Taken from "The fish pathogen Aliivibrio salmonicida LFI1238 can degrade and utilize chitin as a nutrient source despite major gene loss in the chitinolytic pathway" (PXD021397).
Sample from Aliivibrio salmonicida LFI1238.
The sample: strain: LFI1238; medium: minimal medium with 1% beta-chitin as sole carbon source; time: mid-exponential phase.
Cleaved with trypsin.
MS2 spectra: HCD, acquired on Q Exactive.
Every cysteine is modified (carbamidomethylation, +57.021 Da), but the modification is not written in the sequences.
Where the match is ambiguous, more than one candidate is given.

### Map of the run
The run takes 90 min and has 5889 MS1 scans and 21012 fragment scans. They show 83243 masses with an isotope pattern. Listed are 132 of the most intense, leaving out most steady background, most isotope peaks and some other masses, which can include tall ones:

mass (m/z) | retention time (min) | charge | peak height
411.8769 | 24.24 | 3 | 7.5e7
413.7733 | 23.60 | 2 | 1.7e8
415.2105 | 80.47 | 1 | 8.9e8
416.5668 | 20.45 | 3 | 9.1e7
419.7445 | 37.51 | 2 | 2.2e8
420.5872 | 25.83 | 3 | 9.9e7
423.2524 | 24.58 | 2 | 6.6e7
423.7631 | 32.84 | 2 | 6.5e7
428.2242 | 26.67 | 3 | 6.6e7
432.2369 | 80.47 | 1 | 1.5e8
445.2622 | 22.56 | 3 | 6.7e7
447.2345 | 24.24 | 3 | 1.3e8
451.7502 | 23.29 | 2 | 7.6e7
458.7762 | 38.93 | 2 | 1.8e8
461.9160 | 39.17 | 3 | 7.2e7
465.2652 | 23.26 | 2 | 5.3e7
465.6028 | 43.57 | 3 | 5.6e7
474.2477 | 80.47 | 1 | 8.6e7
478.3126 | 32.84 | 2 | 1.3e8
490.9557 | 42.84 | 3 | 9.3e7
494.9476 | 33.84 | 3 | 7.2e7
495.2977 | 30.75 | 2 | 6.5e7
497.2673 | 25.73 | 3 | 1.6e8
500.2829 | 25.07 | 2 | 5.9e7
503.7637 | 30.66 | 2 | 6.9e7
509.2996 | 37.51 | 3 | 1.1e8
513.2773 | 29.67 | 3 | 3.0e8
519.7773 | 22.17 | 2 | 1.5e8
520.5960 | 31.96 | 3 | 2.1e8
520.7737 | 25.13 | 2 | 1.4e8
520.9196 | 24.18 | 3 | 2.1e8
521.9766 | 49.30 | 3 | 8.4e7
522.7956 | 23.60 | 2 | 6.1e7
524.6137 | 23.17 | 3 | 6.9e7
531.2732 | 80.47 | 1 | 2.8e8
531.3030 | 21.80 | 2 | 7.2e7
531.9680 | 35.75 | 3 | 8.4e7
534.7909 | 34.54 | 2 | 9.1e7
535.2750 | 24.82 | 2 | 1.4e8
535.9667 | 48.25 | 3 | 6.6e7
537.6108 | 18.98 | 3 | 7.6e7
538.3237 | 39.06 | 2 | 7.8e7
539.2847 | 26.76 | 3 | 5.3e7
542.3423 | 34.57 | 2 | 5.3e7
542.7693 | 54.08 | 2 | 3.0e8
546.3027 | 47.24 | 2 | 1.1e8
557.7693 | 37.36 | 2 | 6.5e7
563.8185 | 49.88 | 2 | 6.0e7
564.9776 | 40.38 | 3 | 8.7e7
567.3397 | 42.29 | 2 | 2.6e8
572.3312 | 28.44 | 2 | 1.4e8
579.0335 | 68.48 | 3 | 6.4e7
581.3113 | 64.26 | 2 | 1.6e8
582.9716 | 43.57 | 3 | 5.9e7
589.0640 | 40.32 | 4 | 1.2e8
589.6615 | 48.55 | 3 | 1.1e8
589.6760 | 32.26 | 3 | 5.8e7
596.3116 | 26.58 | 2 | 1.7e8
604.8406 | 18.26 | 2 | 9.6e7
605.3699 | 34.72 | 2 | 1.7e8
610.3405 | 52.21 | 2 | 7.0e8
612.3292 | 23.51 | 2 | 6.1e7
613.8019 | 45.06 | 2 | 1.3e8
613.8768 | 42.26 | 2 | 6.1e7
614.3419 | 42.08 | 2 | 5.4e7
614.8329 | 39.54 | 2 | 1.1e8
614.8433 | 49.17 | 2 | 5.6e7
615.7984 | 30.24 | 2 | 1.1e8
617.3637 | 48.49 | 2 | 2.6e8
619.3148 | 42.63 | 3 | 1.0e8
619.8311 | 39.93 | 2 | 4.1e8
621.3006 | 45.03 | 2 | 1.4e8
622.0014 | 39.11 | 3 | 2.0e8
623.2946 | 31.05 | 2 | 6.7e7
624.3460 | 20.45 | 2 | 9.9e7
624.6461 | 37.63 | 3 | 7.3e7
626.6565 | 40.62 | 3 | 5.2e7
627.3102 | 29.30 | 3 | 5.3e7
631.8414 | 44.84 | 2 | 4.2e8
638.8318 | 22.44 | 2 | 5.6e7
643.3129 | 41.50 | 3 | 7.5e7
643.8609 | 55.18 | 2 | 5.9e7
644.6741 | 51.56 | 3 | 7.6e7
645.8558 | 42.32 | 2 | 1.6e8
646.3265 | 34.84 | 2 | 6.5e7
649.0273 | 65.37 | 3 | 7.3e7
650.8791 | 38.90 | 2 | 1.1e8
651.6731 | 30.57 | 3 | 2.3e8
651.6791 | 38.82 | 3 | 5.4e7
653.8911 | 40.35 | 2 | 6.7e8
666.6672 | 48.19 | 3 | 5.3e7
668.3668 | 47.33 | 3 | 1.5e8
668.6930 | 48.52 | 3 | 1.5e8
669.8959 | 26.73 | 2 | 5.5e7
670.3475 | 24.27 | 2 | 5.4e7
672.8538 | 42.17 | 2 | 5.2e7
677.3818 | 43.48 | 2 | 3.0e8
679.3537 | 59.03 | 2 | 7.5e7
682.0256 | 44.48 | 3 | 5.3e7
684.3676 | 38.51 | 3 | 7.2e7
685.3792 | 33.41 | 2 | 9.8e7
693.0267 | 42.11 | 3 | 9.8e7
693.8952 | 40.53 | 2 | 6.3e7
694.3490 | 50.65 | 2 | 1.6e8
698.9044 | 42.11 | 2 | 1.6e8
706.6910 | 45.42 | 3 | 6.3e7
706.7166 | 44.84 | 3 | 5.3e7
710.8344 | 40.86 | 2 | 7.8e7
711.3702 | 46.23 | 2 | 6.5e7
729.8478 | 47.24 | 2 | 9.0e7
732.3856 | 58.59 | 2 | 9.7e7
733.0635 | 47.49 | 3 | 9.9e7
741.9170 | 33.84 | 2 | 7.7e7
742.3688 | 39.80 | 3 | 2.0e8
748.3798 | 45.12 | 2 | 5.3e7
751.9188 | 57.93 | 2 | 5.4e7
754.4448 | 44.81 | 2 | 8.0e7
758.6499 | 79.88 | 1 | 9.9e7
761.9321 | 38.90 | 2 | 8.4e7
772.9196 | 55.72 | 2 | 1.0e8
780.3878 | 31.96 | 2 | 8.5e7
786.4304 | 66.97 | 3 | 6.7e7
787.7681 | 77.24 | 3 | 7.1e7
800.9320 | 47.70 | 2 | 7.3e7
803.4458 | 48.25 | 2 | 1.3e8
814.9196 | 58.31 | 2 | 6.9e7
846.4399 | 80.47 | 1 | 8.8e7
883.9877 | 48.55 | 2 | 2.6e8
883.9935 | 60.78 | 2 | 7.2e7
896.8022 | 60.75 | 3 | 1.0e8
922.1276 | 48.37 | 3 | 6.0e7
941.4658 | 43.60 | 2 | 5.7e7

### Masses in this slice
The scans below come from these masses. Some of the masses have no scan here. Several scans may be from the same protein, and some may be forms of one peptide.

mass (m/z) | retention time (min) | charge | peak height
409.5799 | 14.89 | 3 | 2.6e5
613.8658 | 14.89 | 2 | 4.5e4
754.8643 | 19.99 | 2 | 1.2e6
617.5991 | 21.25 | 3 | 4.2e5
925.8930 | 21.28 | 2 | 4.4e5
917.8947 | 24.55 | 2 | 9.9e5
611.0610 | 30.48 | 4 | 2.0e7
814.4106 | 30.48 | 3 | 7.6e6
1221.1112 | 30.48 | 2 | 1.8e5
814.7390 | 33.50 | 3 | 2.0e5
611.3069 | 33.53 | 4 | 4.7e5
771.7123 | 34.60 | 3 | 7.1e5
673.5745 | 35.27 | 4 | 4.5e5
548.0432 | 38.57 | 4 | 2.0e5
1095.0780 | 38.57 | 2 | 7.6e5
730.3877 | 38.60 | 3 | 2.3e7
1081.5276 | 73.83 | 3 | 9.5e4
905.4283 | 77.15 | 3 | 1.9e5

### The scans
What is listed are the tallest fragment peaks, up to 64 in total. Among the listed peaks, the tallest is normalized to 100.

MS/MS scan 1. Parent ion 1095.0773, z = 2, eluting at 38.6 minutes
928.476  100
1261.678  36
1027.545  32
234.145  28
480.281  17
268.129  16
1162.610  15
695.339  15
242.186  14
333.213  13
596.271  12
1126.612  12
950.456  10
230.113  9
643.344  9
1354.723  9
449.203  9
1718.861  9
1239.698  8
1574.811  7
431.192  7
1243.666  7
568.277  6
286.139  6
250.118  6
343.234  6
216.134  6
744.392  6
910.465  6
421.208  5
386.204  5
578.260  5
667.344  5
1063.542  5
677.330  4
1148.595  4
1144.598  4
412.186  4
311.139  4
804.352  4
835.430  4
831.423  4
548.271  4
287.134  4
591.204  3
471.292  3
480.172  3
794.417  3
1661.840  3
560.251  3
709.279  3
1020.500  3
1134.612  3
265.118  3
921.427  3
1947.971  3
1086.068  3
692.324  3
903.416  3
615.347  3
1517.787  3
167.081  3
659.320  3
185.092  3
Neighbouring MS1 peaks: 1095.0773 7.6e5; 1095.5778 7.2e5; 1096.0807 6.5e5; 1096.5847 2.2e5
Possible identities:
- LKTQGSGYDLVVPSTYFVSK | near certain, 99%
From: Putrescine-binding periplasmic protein (potD, B6ELV1)
Annotation: 167.081 = int PS-18, 185.092 = int PS, 216.134 = y2-18, 230.113 = int TQ, 234.145 = y2, 242.186 = b2, 265.118 = int TY, 268.129 = int PST-18, 286.139 = int PST, 287.134 = int TQG, 311.139 = int YF, 333.213 = y3, 343.234 = b3, 412.186 = int TYF, 449.203 = int GYDL, 471.292 = b4, 480.281 = y4, 596.271 = int PSTYF, 615.347 = b6, 643.344 = y5, 695.339 = int PSTYFV, 744.392 = y6, 831.423 = y7, 835.430 = b8, 910.465 = y8-18, 928.476 = y8, 950.456 = b9, 1027.545 = y9, 1063.542 = b10, 1086.068 = precursor-18^2, 1126.612 = y10, 1134.612 = a11, 1144.598 = b11-18, 1162.610 = b11, 1239.698 = y11, 1243.666 = b12-18, 1261.678 = b12, 1354.723 = y12, 1517.787 = y13, 1574.811 = y14, 1661.840 = y15, 1718.861 = y16, 1947.971 = y18

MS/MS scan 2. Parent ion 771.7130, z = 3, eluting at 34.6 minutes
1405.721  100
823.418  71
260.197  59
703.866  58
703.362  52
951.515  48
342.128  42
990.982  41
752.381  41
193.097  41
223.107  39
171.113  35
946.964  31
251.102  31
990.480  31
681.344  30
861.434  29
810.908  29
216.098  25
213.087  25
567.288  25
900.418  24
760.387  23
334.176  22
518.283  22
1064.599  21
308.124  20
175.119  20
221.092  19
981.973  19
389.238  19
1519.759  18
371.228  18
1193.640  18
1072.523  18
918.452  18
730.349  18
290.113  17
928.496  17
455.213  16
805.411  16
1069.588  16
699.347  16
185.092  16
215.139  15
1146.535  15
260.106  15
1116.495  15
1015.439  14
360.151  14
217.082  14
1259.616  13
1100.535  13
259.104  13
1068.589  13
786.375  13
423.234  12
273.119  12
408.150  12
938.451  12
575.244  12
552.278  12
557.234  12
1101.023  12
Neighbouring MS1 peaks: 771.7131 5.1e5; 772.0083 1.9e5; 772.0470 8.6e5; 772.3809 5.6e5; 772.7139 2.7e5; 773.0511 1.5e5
Possible identities:
- LGYSGNTTNPDEIKAAYEELK | near certain, 99%
From: Putrescine-binding periplasmic protein (potD, B6ELV1)
Annotation: 171.113 = b2, 185.092 = int PD-28, 193.097 = int GY-28, 213.087 = int PD, 216.098 = int NT, 221.092 = int GY, 223.107 = int YS-28, 251.102 = int YS, 259.104 = int SGN, 260.197 = y2, 273.119 = int GNT, 290.113 = int GYS-18, 308.124 = int GYS, 334.176 = b3, 342.128 = int PDE, 360.151 = int SGNT, 371.228 = y3-18, 389.238 = y3, 455.213 = int PDEI, 518.283 = y4, 575.244 = b6-17, 681.344 = y5, 703.362 = y12^2, 703.866 = y12^2 M+1, 752.381 = y6, 760.387 = y13^2, 805.411 = y7-18, 810.908 = y14^2, 823.418 = y7, 861.434 = y15^2, 918.452 = y16^2, 938.451 = y17-17^2, 946.964 = y17^2, 951.515 = y8, 981.973 = y18-17^2, 990.480 = y18^2, 990.982 = y18^2 M+1, 1064.599 = y9, 1193.640 = y10, 1405.721 = y12, 1519.759 = y13

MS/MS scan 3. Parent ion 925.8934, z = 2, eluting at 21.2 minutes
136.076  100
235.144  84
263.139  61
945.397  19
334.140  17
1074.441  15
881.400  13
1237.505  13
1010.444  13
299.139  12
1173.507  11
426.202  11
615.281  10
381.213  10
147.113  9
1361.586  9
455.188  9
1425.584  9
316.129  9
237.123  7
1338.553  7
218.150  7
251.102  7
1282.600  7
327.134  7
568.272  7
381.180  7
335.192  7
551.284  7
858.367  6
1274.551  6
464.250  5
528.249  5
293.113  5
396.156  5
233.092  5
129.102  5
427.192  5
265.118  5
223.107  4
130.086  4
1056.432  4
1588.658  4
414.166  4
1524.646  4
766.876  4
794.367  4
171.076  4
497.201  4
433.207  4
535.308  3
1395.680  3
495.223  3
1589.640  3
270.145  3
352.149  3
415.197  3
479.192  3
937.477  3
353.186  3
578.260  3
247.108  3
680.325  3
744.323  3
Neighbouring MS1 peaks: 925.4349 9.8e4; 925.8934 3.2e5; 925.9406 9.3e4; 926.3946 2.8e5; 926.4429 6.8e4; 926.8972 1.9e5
Possible identities:
- VYYSTYESNESM(ox)YAK | near certain, 99%
From: Putrescine-binding periplasmic protein (potD, B6ELV1)
Annotation: 129.102 = y1-18, 130.086 = y1-17, 136.076 = Imm-Y, 147.113 = y1, 218.150 = y2, 223.107 = int YS-28, 233.092 = int YS-18, 235.144 = a2, 237.123 = int TY-28, 247.108 = int TY-18, 251.102 = int YS, 263.139 = b2, 265.118 = int TY, 293.113 = int YE, 299.139 = int YY-28, 327.134 = int YY, 334.140 = int YST-18, 352.149 = int YST, 381.213 = y3, 396.156 = int YYS-18, 414.166 = int YYS, 426.202 = b3, 464.250 = y4-64, 495.223 = b4-18, 528.249 = y4, 551.284 = y5-64, 615.281 = y5, 680.325 = y6-64, 744.323 = y6, 794.367 = y7-64, 858.367 = y7, 881.400 = y8-64, 945.397 = y8, 1010.444 = y9-64, 1056.432 = y9-18, 1074.441 = y9, 1173.507 = y10-64, 1237.505 = y10, 1274.551 = y11-64, 1338.553 = y11, 1361.586 = y12-64, 1425.584 = y12, 1524.646 = y13-64, 1588.658 = y13
Another precursor seems to contribute: TSEHIDTESVTDSISTK (2+), giving 335.192 = y3, 455.188 = b4, 535.308 = y5, 568.272 = b5, 937.477 = y9, 1282.600 = y12, 1395.680 = y13

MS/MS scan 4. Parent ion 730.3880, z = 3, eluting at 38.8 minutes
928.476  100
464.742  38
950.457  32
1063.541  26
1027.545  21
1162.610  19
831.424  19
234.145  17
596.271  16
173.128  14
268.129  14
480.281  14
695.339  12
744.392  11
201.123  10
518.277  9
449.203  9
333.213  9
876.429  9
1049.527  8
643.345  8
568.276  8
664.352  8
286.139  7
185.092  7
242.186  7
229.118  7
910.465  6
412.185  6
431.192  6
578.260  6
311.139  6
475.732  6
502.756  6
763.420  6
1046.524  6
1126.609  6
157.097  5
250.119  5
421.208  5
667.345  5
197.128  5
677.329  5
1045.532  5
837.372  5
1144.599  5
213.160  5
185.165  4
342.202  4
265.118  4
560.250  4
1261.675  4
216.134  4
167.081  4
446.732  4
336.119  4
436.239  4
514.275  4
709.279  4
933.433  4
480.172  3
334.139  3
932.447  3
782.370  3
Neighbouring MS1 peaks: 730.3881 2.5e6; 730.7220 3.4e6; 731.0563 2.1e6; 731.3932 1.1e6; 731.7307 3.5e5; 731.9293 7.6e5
The same neutral mass as scan 1, in a different charge state and at about the same time. Shared peaks include scan 1's y3, y4, y5, y6, y7, y8, y9 and y10.
Possible identities:
- LKTQGSGYDLVVPSTYFVSK | near certain, 99%
From: Putrescine-binding periplasmic protein (potD, B6ELV1)
Annotation: 157.097 = int PS-28, 167.081 = int PS-18, 185.092 = int PS, 185.165 = int LV-28, 197.128 = int VP, 201.123 = int DL-28, 213.160 = int LV, 216.134 = y2-18, 229.118 = int DL, 234.145 = y2, 242.186 = b2, 265.118 = int TY, 268.129 = int PST-18, 286.139 = int PST, 311.139 = int YF, 333.213 = y3, 336.119 = int GYD, 412.185 = int TYF, 449.203 = int GYDL, 464.742 = y8^2, 475.732 = b9^2, 480.281 = y4, 514.275 = y9^2, 596.271 = int PSTYF, 643.345 = y5, 695.339 = int PSTYFV, 744.392 = y6, 831.424 = y7, 910.465 = y8-18, 928.476 = y8, 932.447 = b9-18, 933.433 = b9-17, 950.457 = b9, 1027.545 = y9, 1045.532 = b10-18, 1046.524 = b10-17, 1063.541 = b10, 1126.609 = y10, 1144.599 = b11-18, 1162.610 = b11, 1261.675 = b12

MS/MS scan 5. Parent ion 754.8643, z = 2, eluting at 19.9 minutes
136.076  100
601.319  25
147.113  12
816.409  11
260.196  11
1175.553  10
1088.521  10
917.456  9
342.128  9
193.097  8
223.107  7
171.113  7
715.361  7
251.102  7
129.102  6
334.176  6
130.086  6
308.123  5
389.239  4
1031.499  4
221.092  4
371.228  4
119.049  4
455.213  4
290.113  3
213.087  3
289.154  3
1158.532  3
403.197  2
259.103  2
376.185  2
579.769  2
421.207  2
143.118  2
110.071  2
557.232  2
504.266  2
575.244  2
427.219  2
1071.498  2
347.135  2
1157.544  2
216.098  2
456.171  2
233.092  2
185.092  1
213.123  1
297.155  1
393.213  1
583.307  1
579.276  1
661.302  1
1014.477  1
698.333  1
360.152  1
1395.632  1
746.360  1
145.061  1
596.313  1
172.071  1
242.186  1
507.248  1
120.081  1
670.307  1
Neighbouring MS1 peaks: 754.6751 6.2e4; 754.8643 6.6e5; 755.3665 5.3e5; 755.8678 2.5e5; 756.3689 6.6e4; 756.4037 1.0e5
Compared with scan 2, the neutral mass is about 804.40 Da lighter. The peaks in common include scan 2's b2, b3, y2 and y3. Shifted by that mass: that scan's y8 to 147.113 (y1 here), y12 to 601.319 (y5 here), y13 to 715.361 (y6 here).
Possible identities:
- LGYSGNTTNPDEIK | near certain, 99%
From: Putrescine-binding periplasmic protein (potD, B6ELV1)
Annotation: 129.102 = y1-18, 130.086 = y1-17, 136.076 = Imm-Y, 143.118 = a2, 145.061 = int SG, 147.113 = y1, 171.113 = b2, 172.071 = int GN, 185.092 = int PD-28, 193.097 = int GY-28, 213.087 = int PD, 216.098 = int NT, 221.092 = int GY, 223.107 = int YS-28, 233.092 = int YS-18, 242.186 = y2-18, 251.102 = int YS, 259.103 = int SGN, 260.196 = y2, 290.113 = int GYS-18, 308.123 = int GYS, 334.176 = b3, 342.128 = int PDE, 360.152 = int SGNT, 371.228 = y3-18, 389.239 = y3, 393.213 = a4, 403.197 = b4-18, 421.207 = b4, 455.213 = int PDEI, 456.171 = int NPDE, 504.266 = y4, 507.248 = y9-18^2, 575.244 = b6-17, 579.276 = y11-18^2, 579.769 = y11-17^2, 583.307 = y5-18, 601.319 = y5, 661.302 = y12-17^2, 715.361 = y6, 816.409 = y7, 917.456 = y8, 1014.477 = y9-17, 1031.499 = y9, 1071.498 = y10-17, 1088.521 = y10, 1157.544 = y11-18, 1158.532 = y11-17, 1175.553 = y11, 1395.632 = y13

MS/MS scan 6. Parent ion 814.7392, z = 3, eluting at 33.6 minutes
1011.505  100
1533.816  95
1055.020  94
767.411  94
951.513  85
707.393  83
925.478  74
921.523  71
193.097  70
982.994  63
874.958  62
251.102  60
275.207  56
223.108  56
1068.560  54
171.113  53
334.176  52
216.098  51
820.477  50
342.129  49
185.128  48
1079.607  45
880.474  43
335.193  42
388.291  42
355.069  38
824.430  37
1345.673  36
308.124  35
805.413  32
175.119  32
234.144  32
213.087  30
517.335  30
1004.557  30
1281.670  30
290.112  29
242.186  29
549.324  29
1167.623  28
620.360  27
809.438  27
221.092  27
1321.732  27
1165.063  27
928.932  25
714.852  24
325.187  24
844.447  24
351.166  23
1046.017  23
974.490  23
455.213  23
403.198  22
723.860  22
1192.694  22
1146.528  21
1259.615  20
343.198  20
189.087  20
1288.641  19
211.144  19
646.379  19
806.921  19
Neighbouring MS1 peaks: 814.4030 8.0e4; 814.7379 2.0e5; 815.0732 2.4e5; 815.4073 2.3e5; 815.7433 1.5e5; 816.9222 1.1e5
Compared with scan 2, this peptide measures about 129.08 Da heavier. The peaks in common include scan 2's b2 and b3. Shifted by that mass, divided by the ion's charge: scan 2's y16^2 to 982.994 (y17^2 here), y17^2 to 1011.505 (y18^2 here), y18^2 to 1055.020 (y19^2 here).
Possible identities:
- LGYSGN(deam)TTNPDEIKAAYEELKK | near certain, 98%
From: Putrescine-binding periplasmic protein (potD, B6ELV1)
Annotation: 171.113 = b2, 193.097 = int GY-28, 213.087 = int PD, 216.098 = int TN, 221.092 = int GY, 223.108 = int YS-28, 242.186 = int IK, 251.102 = int YS, 275.207 = y2, 290.112 = int GYS-18, 308.124 = int GYS, 334.176 = b3, 342.129 = int PDE, 388.291 = y3, 403.198 = b4-18, 455.213 = int PDEI, 517.335 = y4, 646.379 = y5, 767.411 = y13^2, 809.438 = y6, 824.430 = y14^2, 874.958 = y15^2, 880.474 = y7, 925.478 = y16^2, 951.513 = y8, 982.994 = y17^2, 1011.505 = y18^2, 1046.017 = y19-18^2, 1055.020 = y19^2, 1079.607 = y9, 1165.063 = y21^2, 1192.694 = y10, 1321.732 = y11, 1533.816 = y13

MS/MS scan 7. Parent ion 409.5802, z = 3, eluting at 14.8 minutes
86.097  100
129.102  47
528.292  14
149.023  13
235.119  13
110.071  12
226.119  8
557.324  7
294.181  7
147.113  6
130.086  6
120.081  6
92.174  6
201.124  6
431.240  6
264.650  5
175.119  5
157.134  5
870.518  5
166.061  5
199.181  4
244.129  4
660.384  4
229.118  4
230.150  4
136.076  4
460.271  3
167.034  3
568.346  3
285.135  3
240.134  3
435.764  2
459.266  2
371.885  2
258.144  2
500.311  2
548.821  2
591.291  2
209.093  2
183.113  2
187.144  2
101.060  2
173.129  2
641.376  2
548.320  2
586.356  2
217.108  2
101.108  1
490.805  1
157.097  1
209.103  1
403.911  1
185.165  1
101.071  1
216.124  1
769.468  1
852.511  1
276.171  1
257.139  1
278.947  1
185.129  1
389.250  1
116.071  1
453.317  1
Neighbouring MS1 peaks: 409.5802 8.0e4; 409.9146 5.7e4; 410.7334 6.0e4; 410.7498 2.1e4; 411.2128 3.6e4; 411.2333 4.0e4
Possible identities:
- IDKTKLPHFK | near certain, 99%
From: Putrescine-binding periplasmic protein (potD, B6ELV1)
Annotation: 86.097 = Imm-L/I, 101.108 = Imm-K, 110.071 = Imm-H, 120.081 = Imm-F, 129.102 = y1-18, 130.086 = y1-17, 147.113 = y1, 201.124 = a2, 216.124 = y3^2, 229.118 = b2, 230.150 = int KT, 235.119 = int PH, 244.129 = int DK, 257.139 = int HF-28, 264.650 = y4^2, 276.171 = y2-18, 285.135 = int HF, 294.181 = y2, 371.885 = y9^3, 431.240 = y3, 435.764 = y7^2, 490.805 = y8-18^2, 528.292 = y4, 548.320 = y9-18^2, 548.821 = y9-18^2 M+1, 557.324 = y9^2, 568.346 = b5-18, 586.356 = b5, 641.376 = y5, 769.468 = y6, 852.511 = y7-18, 870.518 = y7

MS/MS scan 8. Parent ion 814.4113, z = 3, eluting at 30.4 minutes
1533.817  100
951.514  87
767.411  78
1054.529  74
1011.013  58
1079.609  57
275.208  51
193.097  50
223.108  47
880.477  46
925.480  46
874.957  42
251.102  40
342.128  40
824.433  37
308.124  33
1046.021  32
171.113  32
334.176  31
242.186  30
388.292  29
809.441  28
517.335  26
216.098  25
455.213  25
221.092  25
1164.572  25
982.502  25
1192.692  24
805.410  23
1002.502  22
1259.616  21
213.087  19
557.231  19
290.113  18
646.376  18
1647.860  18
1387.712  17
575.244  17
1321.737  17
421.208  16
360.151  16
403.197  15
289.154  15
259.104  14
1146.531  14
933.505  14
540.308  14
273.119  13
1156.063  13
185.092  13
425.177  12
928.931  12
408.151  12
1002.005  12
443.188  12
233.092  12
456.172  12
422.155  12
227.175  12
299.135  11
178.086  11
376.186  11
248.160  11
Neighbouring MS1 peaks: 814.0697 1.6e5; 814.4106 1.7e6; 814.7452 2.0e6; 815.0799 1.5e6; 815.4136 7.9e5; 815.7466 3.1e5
Relative to scan 6, this peptide measures about 0.98 Da lighter. Recurring here: that scan's y9, y10, y11, y13, y13^2, y14^2, y15^2 and y16^2. Moved by the same mass, divided by the ion's charge: scan 6's y17^2 to 982.502, y18^2 to 1011.013, y19^2 to 1054.529, y21^2 to 1164.572.
Possible identities:
- LGYSGNTTNPDEIKAAYEELKK | near certain, 99%
From: Putrescine-binding periplasmic protein (potD, B6ELV1)
Annotation: 171.113 = b2, 185.092 = int PD-28, 193.097 = int GY-28, 213.087 = int PD, 216.098 = int NT, 221.092 = int GY, 223.108 = int YS-28, 233.092 = int YS-18, 242.186 = int IK, 251.102 = int YS, 259.104 = int SGN, 273.119 = int GNT, 275.208 = y2, 290.113 = int GYS-18, 308.124 = int GYS, 334.176 = b3, 342.128 = int PDE, 360.151 = int SGNT, 388.292 = y3, 403.197 = b4-18, 421.208 = b4, 422.155 = int YEE, 455.213 = int PDEI, 456.172 = int NPDE, 517.335 = y4, 540.308 = y9^2, 575.244 = b6-17, 646.376 = y5, 767.411 = y13^2, 809.441 = y6, 824.433 = y14^2, 874.957 = y15^2, 880.477 = y7, 925.480 = y16^2, 933.505 = y8-18, 951.514 = y8, 982.502 = y17^2, 1002.005 = y18-18^2, 1002.502 = y18-17^2, 1011.013 = y18^2, 1046.021 = y19-17^2, 1054.529 = y19^2, 1079.609 = y9, 1156.063 = y21-17^2, 1164.572 = y21^2, 1192.692 = y10, 1321.737 = y11, 1533.817 = y13, 1647.860 = y14

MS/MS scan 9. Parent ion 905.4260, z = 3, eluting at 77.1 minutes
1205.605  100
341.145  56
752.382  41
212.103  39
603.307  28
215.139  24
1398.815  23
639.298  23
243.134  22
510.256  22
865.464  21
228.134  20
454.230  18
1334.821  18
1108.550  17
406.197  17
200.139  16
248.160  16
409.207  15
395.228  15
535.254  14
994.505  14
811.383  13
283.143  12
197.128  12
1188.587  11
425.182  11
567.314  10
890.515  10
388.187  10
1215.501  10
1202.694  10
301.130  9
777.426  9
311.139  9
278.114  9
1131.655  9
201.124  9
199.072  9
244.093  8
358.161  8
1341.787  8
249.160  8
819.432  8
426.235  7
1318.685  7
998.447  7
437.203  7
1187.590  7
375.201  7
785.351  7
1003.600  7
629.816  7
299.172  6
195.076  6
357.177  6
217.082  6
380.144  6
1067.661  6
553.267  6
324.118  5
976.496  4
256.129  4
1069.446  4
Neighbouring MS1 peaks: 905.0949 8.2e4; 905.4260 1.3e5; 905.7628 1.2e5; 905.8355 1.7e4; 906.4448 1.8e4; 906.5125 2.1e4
Possible identities:
- ELYFYNWSEYIPNEILEDFTK selected as M+1 | toss-up, 55%
- ELYFYN(deam)WSEYIPNEILEDFTK | toss-up, 40%
From: Putrescine-binding periplasmic protein (potD, B6ELV1)
Annotation (best match): 199.072 = int SE-18, 212.103 = int PN, 215.139 = a2, 217.082 = int SE, 243.134 = b2, 244.093 = int NE, 248.160 = y2, 278.114 = int YN, 283.143 = int YF-28, 301.130 = int NW, 311.139 = int YF, 341.145 = int PNE, 357.177 = int NEI, 358.161 = int LED, 380.144 = int SEY, 388.187 = b3-18, 395.228 = y3, 406.197 = b3, 425.182 = int FYN, 454.230 = int IPNE, 510.256 = y4, 535.254 = b4-18, 553.267 = b4, 567.314 = int PNEIL, 603.307 = y10^2, 639.298 = y5, 752.382 = y6, 865.464 = y7, 976.496 = y8-18, 994.505 = y8, 998.447 = b7-18, 1108.550 = y9, 1187.590 = y10-18, 1188.587 = y10-17, 1205.605 = y10, 1215.501 = b9-17, 1318.685 = y11

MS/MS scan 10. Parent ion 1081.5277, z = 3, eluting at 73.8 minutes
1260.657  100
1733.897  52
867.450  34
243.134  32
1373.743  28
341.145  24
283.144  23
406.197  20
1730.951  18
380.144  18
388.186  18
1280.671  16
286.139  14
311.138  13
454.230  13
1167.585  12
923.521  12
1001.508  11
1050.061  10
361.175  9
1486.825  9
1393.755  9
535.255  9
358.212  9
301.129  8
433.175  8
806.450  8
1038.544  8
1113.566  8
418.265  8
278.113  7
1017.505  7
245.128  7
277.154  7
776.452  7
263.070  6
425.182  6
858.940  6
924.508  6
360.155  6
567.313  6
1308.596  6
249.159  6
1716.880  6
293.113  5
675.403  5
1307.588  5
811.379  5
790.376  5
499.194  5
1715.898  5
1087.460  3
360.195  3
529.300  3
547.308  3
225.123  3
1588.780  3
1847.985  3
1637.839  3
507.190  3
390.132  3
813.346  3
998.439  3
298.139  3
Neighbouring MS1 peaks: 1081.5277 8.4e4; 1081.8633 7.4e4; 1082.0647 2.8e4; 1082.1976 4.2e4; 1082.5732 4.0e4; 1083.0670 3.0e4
Possible identities:
- ELYFYNWSEYIPNEILEDFTKETGIK selected as M+1 | near certain, 99%
From: Putrescine-binding periplasmic protein (potD, B6ELV1)
Annotation: 225.123 = b2-18, 243.134 = b2, 341.145 = int PNE, 380.144 = int SEY, 388.186 = b3-18, 406.197 = b3, 418.265 = y4, 425.182 = int FYN, 454.230 = int IPNE, 529.300 = y5-18, 535.255 = b4-18, 547.308 = y5, 567.313 = int PNEIL, 675.403 = y6, 776.452 = y7, 813.346 = b6-17, 858.940 = y15-17^2, 867.450 = y15^2, 923.521 = y8, 998.439 = b7-18, 1038.544 = y9, 1113.566 = y19^2, 1167.585 = y10, 1280.671 = y11, 1393.755 = y12, 1715.898 = y15-18, 1716.880 = y15-17, 1733.897 = y15

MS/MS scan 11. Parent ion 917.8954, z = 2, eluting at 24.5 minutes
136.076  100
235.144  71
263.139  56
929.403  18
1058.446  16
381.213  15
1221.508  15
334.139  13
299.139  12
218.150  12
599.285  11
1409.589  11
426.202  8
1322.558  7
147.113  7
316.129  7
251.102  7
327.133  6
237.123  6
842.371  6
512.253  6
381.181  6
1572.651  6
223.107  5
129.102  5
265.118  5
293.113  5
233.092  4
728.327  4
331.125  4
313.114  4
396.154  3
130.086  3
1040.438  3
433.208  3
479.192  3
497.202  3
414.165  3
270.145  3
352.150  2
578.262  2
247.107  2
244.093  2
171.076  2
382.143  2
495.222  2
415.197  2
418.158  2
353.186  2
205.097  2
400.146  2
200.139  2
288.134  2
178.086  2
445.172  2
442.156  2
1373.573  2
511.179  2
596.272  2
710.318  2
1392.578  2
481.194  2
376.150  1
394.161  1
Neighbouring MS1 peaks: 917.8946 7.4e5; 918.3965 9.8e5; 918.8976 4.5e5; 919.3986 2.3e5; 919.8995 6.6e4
Relative to scan 3, the neutral mass is about 16.00 Da lighter. Recurring here: scan 3's b2, b3, y1, y2 and y3. Moved by the same mass: that scan's y4 to 512.253, y5 to 599.285, y6 to 728.327, y7 to 842.371, y8 to 929.403.
Possible identities:
- VYYSTYESNESMYAK | near certain, 99%
From: Putrescine-binding periplasmic protein (potD, B6ELV1)
Annotation: 129.102 = y1-18, 130.086 = y1-17, 136.076 = Imm-Y, 147.113 = y1, 200.139 = y2-18, 218.150 = y2, 223.107 = int YS-28, 233.092 = int YS-18, 235.144 = a2, 237.123 = int TY-28, 244.093 = int NE, 247.107 = int TY-18, 251.102 = int YS, 263.139 = b2, 265.118 = int TY, 293.113 = int YE, 299.139 = int YY-28, 313.114 = int ESN-18, 327.133 = int YY, 331.125 = int ESN, 334.139 = int YST-18, 352.150 = int YST, 376.150 = int TYE-18, 381.213 = y3, 382.143 = int SMY, 394.161 = int TYE, 396.154 = int YYS-18, 414.165 = int YYS, 418.158 = int SNES, 426.202 = b3, 481.194 = int STYE, 495.222 = b4-18, 512.253 = y4, 596.272 = b5-18, 599.285 = y5, 710.318 = y6-18, 728.327 = y6, 842.371 = y7, 929.403 = y8, 1040.438 = y9-18, 1058.446 = y9, 1221.508 = y10, 1322.558 = y11, 1409.589 = y12, 1572.651 = y13

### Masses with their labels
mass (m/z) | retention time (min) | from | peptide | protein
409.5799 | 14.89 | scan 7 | IDKTKLPHFK | potD
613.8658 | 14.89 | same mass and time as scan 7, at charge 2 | IDKTKLPHFK | potD
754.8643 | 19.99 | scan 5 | LGYSGNTTNPDEIK | potD
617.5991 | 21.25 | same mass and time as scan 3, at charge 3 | VYYSTYESNESM(ox)YAK | potD
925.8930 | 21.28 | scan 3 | VYYSTYESNESM(ox)YAK | potD
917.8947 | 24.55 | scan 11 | VYYSTYESNESMYAK | potD
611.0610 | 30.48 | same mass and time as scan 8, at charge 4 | LGYSGNTTNPDEIKAAYEELKK | potD
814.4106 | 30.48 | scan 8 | LGYSGNTTNPDEIKAAYEELKK | potD
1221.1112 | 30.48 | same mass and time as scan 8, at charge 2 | LGYSGNTTNPDEIKAAYEELKK | potD
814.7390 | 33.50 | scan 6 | LGYSGN(deam)TTNPDEIKAAYEELKK | potD
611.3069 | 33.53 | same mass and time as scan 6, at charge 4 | LGYSGN(deam)TTNPDEIKAAYEELKK | potD
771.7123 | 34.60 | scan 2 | LGYSGNTTNPDEIKAAYEELK | potD
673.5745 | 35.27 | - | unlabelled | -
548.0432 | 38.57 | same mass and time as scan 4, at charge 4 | LKTQGSGYDLVVPSTYFVSK | potD
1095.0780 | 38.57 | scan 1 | LKTQGSGYDLVVPSTYFVSK | potD
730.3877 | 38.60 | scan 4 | LKTQGSGYDLVVPSTYFVSK | potD
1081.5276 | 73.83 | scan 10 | ELYFYNWSEYIPNEILEDFTKETGIK selected as M+1 | potD
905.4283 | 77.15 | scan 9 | ELYFYNWSEYIPNEILEDFTK selected as M+1 (uncertain) | potD

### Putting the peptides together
- Scans 1, 2, 3, 4, 5, 6, 7, 8, 9, 10 and 11: 8 peptides of Putrescine-binding periplasmic protein (potD, B6ELV1). These scans cover residues 28-88, 98-107 and 179-200 of its 347 residues.